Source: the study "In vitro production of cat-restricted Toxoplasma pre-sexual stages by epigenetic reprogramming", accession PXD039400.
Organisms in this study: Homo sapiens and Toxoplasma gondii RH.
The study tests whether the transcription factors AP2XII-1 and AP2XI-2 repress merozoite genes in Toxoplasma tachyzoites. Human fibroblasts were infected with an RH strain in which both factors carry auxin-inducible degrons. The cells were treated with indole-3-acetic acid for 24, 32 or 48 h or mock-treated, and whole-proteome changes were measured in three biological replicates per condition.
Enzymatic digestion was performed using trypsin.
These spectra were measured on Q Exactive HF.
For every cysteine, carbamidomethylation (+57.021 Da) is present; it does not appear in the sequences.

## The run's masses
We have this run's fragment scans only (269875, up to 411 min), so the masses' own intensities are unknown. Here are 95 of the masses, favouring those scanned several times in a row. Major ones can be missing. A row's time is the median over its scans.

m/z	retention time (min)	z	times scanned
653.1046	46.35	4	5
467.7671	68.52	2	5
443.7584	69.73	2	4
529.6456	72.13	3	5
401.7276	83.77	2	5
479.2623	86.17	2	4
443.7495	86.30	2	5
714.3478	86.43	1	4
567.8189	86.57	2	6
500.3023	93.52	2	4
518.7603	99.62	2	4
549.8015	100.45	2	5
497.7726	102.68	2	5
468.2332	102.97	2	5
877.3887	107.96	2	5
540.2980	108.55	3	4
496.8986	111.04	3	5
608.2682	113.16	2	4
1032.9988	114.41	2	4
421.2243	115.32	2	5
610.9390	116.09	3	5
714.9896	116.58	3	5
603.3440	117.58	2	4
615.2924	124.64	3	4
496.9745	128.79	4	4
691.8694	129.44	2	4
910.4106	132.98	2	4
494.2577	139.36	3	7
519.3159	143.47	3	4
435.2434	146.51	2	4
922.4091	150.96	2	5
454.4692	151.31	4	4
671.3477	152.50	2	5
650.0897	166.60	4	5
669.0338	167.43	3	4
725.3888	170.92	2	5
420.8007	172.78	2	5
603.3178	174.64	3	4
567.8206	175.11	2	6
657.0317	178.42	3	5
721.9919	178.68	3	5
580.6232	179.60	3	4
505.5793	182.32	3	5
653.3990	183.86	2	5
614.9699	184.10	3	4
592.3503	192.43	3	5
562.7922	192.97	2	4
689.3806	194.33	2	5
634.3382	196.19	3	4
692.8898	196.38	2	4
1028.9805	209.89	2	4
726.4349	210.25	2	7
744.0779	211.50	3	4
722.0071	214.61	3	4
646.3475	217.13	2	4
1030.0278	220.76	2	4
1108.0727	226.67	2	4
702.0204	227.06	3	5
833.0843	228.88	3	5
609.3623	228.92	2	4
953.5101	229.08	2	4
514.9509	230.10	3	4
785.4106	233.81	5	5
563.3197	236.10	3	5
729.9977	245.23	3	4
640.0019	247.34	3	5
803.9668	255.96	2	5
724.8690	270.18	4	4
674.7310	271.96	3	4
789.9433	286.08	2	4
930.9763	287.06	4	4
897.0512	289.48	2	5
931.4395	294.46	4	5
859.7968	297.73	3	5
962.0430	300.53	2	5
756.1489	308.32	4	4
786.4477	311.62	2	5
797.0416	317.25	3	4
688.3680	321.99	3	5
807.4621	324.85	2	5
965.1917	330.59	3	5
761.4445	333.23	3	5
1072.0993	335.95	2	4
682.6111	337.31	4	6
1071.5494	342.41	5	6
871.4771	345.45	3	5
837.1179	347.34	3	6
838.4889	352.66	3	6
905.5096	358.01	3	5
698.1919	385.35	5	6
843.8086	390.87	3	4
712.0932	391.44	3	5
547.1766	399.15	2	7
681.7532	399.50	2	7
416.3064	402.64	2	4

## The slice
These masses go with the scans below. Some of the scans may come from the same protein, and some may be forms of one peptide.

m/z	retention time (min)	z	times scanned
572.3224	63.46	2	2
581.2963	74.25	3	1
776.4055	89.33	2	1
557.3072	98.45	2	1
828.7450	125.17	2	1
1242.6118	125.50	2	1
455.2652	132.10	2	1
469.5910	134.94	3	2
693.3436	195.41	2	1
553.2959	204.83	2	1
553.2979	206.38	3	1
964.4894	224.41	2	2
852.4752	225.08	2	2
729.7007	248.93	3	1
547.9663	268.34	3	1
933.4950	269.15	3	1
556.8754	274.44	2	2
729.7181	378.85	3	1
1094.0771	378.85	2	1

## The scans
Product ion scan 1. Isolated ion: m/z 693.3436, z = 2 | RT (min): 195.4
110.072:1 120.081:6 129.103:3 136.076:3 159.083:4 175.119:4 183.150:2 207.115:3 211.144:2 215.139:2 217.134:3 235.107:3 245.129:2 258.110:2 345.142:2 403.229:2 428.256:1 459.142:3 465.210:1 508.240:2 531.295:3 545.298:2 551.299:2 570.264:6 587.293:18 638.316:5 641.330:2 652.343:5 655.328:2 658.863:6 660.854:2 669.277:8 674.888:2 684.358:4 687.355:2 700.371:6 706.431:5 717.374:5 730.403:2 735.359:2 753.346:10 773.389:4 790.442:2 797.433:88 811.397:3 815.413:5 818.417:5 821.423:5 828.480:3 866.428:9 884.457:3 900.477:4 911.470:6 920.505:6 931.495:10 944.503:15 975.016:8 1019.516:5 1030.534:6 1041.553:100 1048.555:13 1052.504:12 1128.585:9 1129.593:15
Match: GEASPFPLPWER
Chance of being right: 90%
Peak assignments:
y8 1041.553
y6 797.433
y4 587.293
y7 944.503
y9 1128.585
y4-NH3 570.264
immonium F 120.081
y1 175.119
internal PF-CO 217.134
b3 258.110
internal PL-CO 183.150
b4 345.142
internal PF 245.129
internal PL 211.144

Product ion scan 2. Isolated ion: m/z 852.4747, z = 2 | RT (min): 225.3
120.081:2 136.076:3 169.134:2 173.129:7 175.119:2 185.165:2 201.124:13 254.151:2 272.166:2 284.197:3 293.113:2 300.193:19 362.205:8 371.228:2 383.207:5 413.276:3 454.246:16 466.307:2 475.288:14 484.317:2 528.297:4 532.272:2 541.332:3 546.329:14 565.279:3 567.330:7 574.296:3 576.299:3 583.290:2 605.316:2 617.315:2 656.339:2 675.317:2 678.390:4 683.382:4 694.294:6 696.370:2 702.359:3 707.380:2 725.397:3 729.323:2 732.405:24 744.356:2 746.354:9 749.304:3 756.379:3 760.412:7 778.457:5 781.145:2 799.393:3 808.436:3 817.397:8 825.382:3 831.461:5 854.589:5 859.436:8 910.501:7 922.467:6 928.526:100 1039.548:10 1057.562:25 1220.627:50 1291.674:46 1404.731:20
Match: SIVIAYEPVWAIGTGK
Chance of being right: 99%
Peak assignments:
y9 928.526
y11 1220.627
y12 1291.674
y10 1057.562
y7 732.405
y13 1404.731
b3 300.193
internal PVWA 454.246
y6 546.329
y5 475.288
b2 201.124
y10-H2O 1039.548
y4 362.205
internal PVWAI 567.330
y9-H2O 910.501
a2 173.129
y8 831.461
internal PVW 383.207
b4 413.276
immonium Y 136.076
internal VIA 284.197
internal YE 293.113
b5-H2O 466.307
b5 484.317

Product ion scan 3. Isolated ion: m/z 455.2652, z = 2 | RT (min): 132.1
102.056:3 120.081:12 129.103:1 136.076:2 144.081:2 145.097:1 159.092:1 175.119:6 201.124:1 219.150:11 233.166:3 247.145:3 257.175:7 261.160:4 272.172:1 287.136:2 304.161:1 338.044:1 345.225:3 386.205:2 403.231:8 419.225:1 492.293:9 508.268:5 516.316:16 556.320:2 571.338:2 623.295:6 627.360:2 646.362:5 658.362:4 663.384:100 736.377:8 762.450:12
Match: FVFLVER
Chance of being right: 99%
Peak assignments:
y5 663.384
y4 516.316
immonium F 120.081
y6 762.450
a2 219.150
y3 403.231
y1 175.119
y5-NH3 646.362
internal FL 261.160
internal FL-CO 233.166
b2 247.145
immonium E 102.056
y3-NH3 386.205
y2-NH3 287.136
y2 304.161

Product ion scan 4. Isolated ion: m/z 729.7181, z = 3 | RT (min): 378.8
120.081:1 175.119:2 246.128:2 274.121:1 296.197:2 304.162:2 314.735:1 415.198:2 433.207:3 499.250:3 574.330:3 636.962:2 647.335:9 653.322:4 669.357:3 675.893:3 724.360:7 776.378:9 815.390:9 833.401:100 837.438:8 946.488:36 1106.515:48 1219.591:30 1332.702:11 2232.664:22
Match: AALNEGLSVILCIGETLEER
Chance of being right: 99%
Peak assignments:
y7 833.401
y9 1106.515
y8 946.488
y10 1219.591
y5 647.335
y7-H2O 815.390
y6 776.378
b9-H2O 837.438
b7 669.357
y3 433.207
b5 499.250
y2 304.162
y1 175.119
internal LC-CO 246.128
y3-H2O 415.198
internal LC 274.121

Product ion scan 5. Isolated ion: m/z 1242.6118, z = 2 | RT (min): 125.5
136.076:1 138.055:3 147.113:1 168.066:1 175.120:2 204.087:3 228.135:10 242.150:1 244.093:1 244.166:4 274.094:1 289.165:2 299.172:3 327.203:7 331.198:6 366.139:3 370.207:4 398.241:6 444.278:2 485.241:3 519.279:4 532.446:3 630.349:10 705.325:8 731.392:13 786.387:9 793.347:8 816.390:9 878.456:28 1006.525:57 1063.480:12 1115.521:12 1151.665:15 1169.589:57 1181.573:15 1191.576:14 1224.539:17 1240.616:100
Match: VQVAAQDSSTQQAYGAFTGELSPK at M+1
Chance of being right: 98%
Peak assignments:
y12 1240.616
y10 1006.525
y11 1169.589
y8 878.456
y7 731.392
b11 1115.521
y6 630.349
b2 228.135
b3 327.203
y3 331.198
b4 398.241
y2 244.166
internal QVAA 370.207
internal QVA 299.172
y4 444.278
internal VAA 242.150
internal QD 244.093
immonium Y 136.076
y1 147.113

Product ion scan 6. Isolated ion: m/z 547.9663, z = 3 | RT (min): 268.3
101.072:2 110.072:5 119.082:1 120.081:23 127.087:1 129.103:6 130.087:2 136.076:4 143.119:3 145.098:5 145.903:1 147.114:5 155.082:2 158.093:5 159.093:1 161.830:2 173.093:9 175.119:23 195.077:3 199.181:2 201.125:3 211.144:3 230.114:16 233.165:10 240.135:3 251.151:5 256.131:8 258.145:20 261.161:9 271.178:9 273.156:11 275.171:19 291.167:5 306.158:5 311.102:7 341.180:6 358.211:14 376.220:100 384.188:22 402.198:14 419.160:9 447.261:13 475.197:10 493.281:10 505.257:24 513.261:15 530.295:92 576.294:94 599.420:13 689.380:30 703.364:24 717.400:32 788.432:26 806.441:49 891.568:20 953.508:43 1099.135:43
Match: EIIHLEAFLAQAMR
Chance of being right: 99%
Peak assignments:
y5 576.294
b7 806.441
b8 953.508
b6-H2O 717.400
y6 689.380
b7-H2O 788.432
y4 505.257
immonium F 120.081
y1 175.119
b4 493.281
y2 306.158
immonium H 110.072
y1-NH3 158.093
immonium Q 101.072

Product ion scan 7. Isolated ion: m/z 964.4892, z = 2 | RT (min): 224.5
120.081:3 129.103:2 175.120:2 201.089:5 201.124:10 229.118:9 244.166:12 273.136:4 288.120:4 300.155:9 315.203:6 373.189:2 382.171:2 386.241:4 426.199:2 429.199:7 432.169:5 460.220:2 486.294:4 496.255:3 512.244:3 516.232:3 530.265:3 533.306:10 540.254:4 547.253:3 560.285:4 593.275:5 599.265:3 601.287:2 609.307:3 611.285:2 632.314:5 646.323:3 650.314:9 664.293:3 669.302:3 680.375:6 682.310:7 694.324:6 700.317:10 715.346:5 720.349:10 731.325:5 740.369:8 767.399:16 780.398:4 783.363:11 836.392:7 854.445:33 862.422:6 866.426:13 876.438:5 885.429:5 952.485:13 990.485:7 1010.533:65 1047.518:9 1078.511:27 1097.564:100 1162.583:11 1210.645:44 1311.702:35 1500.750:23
Match: DIAESTTLSGVSSFFAAPK
Chance of being right: 99%
Peak assignments:
y11 1097.564
y10 1010.533
y12 1210.645
y13 1311.702
y8 854.445
y2 244.166
y5 533.306
a2 201.124
b7-H2O 700.317
b2 229.118
b3 300.155
b4 429.199
y3 315.203
y6 680.375
internal AE 201.089
y4 386.241
internal AES 288.120
b5 516.232
b6-H2O 599.265
immonium F 120.081
y1-H2O 129.103

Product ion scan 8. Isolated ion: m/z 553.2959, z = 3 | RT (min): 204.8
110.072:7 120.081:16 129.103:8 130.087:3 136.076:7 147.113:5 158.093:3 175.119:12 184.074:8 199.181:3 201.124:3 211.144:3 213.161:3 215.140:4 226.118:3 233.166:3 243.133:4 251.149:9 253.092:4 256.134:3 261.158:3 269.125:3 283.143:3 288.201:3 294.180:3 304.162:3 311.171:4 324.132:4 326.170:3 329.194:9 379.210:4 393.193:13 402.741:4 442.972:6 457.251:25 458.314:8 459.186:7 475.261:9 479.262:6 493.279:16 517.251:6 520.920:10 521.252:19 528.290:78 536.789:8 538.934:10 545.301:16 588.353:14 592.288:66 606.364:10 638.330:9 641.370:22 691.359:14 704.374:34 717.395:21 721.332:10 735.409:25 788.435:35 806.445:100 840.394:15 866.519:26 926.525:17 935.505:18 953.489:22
Compared with scan 6, this peptide measures about 15.99 Da heavier. Shared peaks include scan 6's b4, b7 and y1. Moved by the same mass: scan 6's y4 to 521.252, y5 to 592.288.
Match: EIIHLEAFLAQAM[+15.9949]R
Chance of being right: 99%
Peak assignments:
b7 806.445
y5-CH4SO 528.290
y5 592.288
b7-H2O 788.435
b6 735.409
y4-CH4SO 457.251
b6-H2O 717.395
y4 521.252
b8-H2O 935.505
immonium F 120.081
b4 493.279
b5-H2O 588.353
y3 393.193
y1 175.119
b5 606.364
y3-CH4SO 329.194
internal IH 251.149
immonium H 110.072
b2 243.133
a2 215.140
y1-NH3 158.093

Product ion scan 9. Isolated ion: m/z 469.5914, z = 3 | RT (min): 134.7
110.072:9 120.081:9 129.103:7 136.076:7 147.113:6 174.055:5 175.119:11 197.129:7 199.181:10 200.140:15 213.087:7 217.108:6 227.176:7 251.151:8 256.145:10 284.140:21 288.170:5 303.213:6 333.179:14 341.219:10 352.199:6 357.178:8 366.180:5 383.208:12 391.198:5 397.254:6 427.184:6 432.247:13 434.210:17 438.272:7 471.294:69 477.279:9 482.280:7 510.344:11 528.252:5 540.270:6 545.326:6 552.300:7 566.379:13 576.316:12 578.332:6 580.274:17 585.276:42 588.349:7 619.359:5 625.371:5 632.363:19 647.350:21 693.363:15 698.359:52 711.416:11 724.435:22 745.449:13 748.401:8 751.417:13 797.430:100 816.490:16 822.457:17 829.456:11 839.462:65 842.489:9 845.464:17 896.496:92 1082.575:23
Match: NIPWVVLGHSER
Chance of being right: 99%
Peak assignments:
y7 797.430
y8 896.496
y6 698.359
y5 585.276
y9 1082.575
a2 200.140
internal PWV 383.208
y1 175.119
immonium H 110.072
b10(2+) 552.300
internal PWVV 482.280
y3 391.198
y4 528.252

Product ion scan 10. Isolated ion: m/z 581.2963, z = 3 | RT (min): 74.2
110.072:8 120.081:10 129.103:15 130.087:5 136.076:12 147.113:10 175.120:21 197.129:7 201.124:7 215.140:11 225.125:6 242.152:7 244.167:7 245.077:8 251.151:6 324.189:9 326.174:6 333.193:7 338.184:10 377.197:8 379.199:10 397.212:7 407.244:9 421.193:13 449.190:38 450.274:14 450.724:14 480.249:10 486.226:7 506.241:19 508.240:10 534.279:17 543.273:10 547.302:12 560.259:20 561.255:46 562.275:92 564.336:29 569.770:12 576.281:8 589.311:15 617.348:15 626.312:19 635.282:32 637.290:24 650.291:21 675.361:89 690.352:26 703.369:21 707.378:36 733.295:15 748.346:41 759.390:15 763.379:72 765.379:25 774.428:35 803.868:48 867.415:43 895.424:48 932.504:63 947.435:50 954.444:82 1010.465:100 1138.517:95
Match: SSHHILLSCQEFGVK
Chance of being right: 99%
Peak assignments:
b5 562.275
b6 675.361
y8 954.444
y7 867.415
b4 449.190
y6 707.378
y6-NH3 690.352
a5 534.279
y1-H2O 129.103
y4 450.274
a4 421.193
immonium F 120.081
y1 147.113
b6(2+) 338.184
immonium H 110.072
y1-NH3 130.087

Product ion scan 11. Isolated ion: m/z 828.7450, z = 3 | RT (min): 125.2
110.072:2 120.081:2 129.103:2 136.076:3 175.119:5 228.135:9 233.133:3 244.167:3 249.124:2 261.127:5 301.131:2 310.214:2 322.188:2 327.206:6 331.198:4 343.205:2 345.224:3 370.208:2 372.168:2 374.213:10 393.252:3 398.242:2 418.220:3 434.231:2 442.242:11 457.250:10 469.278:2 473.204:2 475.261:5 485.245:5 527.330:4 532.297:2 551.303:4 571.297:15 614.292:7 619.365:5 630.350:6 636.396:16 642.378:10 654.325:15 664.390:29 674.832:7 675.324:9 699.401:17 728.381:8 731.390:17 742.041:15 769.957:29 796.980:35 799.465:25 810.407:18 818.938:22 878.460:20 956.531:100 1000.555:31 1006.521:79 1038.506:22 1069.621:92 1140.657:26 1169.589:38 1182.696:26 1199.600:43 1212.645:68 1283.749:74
Match: VQVAAQDSSTQQAYGAFTGELSPK at M+1
Chance of being right: 98%
Peak assignments:
y10 1006.521
y11 1169.589
y8 878.460
y7 731.390
b2 228.135
b3 327.206
y6 630.350
y9(2+) 475.261
y3 331.198
y2 244.167
immonium Y 136.076
b5 469.278
b4 398.242
immonium F 120.081
y1-H2O 129.103

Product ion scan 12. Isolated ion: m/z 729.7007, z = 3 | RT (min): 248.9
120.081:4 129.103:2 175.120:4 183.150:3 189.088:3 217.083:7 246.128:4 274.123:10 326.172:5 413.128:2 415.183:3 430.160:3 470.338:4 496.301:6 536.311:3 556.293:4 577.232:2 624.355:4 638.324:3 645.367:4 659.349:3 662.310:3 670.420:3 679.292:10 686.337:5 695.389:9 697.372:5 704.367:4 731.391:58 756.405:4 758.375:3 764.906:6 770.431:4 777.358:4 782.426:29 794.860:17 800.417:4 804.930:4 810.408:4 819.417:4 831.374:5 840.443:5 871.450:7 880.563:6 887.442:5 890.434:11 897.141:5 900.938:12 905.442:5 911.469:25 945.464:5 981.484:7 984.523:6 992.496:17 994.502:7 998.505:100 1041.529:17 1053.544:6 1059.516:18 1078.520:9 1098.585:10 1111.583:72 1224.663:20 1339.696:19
Match: ICIFQDADLLSESAQHALR
Chance of being right: 99%
Peak assignments:
y9 998.505
y10 1111.583
y7 782.426
y8 911.469
y11 1224.663
y12 1339.696
y16(2+) 900.938
b2 274.123
y6 695.389
y9-NH3 981.484
internal SE 217.083
y4 496.301
b7-NH3 831.374
b6 777.358
y10(2+) 556.293
y1 175.120
immonium F 120.081
a2 246.128
y5 624.355
internal SE-CO 189.088
internal QDAD 430.160
internal DADL 415.183

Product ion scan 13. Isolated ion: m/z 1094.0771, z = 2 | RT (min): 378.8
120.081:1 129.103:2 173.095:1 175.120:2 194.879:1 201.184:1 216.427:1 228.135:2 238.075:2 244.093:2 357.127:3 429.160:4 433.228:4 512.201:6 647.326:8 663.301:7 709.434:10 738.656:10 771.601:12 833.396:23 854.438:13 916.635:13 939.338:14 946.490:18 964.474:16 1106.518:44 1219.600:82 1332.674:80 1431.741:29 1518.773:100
The same neutral mass as scan 4, at another charge and at about the same time. Shared peaks include scan 4's y1, y5, y7, y8, y9 and y10.
Match: AALNEGLSVILCIGETLEER
Chance of being right: 90%
Peak assignments:
y13 1518.773
y10 1219.600
y11 1332.674
y9 1106.518
y12 1431.741
y7 833.396
y8 946.490
y5 647.326
internal NE 244.093
y1 175.120
internal LN 228.135

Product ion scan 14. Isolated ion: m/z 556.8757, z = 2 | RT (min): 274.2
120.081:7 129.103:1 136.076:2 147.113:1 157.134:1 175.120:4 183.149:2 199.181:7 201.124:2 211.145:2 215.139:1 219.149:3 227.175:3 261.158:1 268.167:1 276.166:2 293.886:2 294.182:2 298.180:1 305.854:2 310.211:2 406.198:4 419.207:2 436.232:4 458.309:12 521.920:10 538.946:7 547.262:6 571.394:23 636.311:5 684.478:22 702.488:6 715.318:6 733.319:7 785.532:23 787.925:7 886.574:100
Match: LLTTLLALVR
Chance of being right: 99%
Peak assignments:
y8 886.574
y7 785.532
y5 571.394
y6 684.478
y4 458.309
a2 199.181
y1 175.120
b2 227.175
b3-H2O 310.211
internal LT 215.139

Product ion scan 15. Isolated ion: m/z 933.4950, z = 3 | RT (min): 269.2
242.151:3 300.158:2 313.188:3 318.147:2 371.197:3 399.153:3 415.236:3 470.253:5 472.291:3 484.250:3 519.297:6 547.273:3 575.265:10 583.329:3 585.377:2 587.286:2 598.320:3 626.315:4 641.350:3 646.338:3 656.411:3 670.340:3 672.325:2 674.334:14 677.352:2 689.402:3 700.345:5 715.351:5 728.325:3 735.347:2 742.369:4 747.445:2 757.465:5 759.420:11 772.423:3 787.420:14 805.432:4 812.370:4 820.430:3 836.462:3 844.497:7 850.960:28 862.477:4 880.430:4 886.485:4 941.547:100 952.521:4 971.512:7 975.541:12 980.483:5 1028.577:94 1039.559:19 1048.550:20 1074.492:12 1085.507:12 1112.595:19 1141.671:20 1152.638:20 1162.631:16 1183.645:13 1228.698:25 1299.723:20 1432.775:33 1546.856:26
Match: AGLALECLATHNFTASLSPSTALSLPR
Chance of being right: 99%
Peak assignments:
y9 941.547
y10 1028.577
y12 1228.698
y11 1141.671
y13 1299.723
y8 844.497
b7 715.351
y7 757.465
b12(2+) 626.315
b3 242.151
b4 313.188
y6 656.411
y4 472.291
y5 585.377

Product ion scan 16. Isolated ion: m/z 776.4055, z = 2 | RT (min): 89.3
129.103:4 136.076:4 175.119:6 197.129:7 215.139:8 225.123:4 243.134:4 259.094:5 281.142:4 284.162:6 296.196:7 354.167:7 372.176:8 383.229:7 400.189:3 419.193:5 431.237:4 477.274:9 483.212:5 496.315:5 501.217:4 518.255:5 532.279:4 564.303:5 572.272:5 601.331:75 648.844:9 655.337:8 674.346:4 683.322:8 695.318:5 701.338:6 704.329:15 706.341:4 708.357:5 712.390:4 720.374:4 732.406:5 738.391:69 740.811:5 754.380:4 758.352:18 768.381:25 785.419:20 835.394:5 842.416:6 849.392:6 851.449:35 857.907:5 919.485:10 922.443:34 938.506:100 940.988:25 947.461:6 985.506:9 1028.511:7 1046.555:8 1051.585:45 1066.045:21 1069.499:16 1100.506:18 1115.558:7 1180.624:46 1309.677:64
Match: EIEELSIHPEISR
Chance of being right: 99%
Peak assignments:
y8 938.506
y5 601.331
y6 738.391
y11 1309.677
y10 1180.624
y9 1051.585
b3 372.176
a2 215.139
b6-H2O 683.322
y11(2+) 655.337
b3-H2O 354.167
y1 175.119
b6 701.338
internal EE 259.094
b4-H2O 483.212
b2 243.134
y6-H2O 720.374
b2-H2O 225.123
b4 501.217

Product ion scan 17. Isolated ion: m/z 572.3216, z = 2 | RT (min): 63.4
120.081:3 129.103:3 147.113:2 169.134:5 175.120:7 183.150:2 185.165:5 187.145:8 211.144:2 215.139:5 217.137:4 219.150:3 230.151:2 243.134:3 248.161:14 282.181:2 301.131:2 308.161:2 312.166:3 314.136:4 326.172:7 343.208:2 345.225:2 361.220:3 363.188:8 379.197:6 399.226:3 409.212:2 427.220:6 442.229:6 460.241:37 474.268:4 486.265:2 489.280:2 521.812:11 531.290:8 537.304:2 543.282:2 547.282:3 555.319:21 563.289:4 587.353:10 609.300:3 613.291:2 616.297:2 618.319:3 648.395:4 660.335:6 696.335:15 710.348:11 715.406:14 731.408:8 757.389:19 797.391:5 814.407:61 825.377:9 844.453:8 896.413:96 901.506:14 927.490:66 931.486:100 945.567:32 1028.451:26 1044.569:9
Match: VLSEQLEAVR
Chance of being right: 99%
Peak assignments:
y8 931.486
y6 715.406
y5 587.353
y9 1044.569
y7 844.453
y1 175.120
internal QLEA 442.229
a2 185.165
y4 474.268
y3 345.225
b3-H2O 282.181

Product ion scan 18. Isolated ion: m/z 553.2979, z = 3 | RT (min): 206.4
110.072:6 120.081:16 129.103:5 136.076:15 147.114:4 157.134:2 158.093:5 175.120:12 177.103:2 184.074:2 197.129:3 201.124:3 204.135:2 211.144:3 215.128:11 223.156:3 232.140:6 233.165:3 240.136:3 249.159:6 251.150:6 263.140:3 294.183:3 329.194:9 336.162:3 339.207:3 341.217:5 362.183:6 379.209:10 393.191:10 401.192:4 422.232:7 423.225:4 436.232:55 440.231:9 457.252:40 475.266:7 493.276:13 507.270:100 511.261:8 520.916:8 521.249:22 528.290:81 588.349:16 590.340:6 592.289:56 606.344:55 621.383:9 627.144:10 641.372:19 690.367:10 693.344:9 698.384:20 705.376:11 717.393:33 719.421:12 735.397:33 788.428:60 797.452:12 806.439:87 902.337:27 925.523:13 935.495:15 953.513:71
The same precursor as scan 8, but 2 min later. Recurring here: scan 8's b4, b6, b7, y1, y3, y4 and y5.
Match: EIIHLEAFLAQAM[+15.9949]R
Chance of being right: 99%
Peak assignments:
b7 806.439
y5-CH4SO 528.290
b8 953.513
b7-H2O 788.428
y5 592.289
y4-CH4SO 457.252
b6-H2O 717.393
b6 735.397
y4 521.249
y6-CH4SO 641.372
b5-H2O 588.349
immonium F 120.081
b8-H2O 935.495
b4 493.276
y1 175.120
y6 705.376
y3 393.191
y3-CH4SO 329.194
b4-H2O 475.266
immonium H 110.072
internal IH 251.150
y1-NH3 158.093
internal IH-CO 223.156

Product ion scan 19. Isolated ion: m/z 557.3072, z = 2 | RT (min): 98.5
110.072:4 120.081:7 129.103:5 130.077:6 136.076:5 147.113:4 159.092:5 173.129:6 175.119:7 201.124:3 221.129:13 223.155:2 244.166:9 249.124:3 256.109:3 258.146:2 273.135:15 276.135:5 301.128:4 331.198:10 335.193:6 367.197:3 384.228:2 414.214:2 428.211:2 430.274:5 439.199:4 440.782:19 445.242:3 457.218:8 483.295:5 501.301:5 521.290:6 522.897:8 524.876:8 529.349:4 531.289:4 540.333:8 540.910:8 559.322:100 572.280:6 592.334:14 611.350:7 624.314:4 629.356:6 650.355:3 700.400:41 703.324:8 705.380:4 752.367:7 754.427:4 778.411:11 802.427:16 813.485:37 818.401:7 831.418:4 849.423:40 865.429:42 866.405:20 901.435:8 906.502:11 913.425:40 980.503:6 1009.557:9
Match: NWLAQAVSPK
Chance of being right: 99%
Peak assignments:
y7 700.400
y8 813.485
a2 273.135
y3 331.198
y2 244.166
y6-H2O 611.350
immonium W 159.092
y5 501.301
y1-H2O 129.103
y5-H2O 483.295
b2 301.128
y1 147.113
b3 414.214
internal AVS 258.146
internal LAQA 384.228

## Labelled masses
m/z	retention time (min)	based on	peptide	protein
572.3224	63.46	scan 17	VLSEQLEAVR	Triosephosphate isomerase (B6KK36)
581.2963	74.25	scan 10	SSHHILLSCQEFGVK	Putative replication factor C subunit 5 (B9PG25)
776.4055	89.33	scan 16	EIEELSIHPEISR	Putative replication factor C subunit 5 (B9PG25)
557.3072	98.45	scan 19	NWLAQAVSPK	Triosephosphate isomerase (B6KK36)
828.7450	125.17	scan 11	VQVAAQDSSTQQAYGAFTGELSPK at M+1	Triosephosphate isomerase (B6KK36)
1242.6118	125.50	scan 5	VQVAAQDSSTQQAYGAFTGELSPK at M+1	Triosephosphate isomerase (B6KK36)
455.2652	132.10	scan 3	FVFLVER	Putative replication factor C subunit 5 (B9PG25)
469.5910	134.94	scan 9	NIPWVVLGHSER	Triosephosphate isomerase (B6KK36)
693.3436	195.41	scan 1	GEASPFPLPWER	Putative replication factor C subunit 5 (B9PG25)
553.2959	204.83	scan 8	EIIHLEAFLAQAM[+15.9949]R	Putative replication factor C subunit 5 (B9PG25)
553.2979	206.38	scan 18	EIIHLEAFLAQAM[+15.9949]R	Putative replication factor C subunit 5 (B9PG25)
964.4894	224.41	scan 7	DIAESTTLSGVSSFFAAPK	Putative replication factor C subunit 5 (B9PG25)
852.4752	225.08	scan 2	SIVIAYEPVWAIGTGK	Triosephosphate isomerase (B6KK36)
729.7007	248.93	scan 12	ICIFQDADLLSESAQHALR	Putative replication factor C subunit 5 (B9PG25)
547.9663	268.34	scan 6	EIIHLEAFLAQAMR	Putative replication factor C subunit 5 (B9PG25)
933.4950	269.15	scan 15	AGLALECLATHNFTASLSPSTALSLPR	Putative replication factor C subunit 5 (B9PG25)
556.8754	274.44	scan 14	LLTTLLALVR	Putative replication factor C subunit 5 (B9PG25)
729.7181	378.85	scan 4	AALNEGLSVILCIGETLEER	Triosephosphate isomerase (B6KK36)
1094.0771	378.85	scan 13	AALNEGLSVILCIGETLEER	Triosephosphate isomerase (B6KK36)

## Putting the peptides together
- Scans 1, 3, 6, 7, 8, 10, 12, 14, 15, 16 and 18: 9 peptides of Putative replication factor C subunit 5 (BN1205_021310, B9PG25, Toxoplasma gondii). These scans cover residues 11-23, 85-99, 110-128, 137-155, 167-173, 235-273, 315-324 and 372-385 of its 396 residues.
- Scans 2, 4, 5, 9, 11, 13, 17 and 19: 6 peptides of Triosephosphate isomerase (BN1205_022030, B6KK36, Toxoplasma gondii). These scans cover residues 175-198, 204-215, 236-255, 263-272, 283-298 and 314-323 of its 375 residues.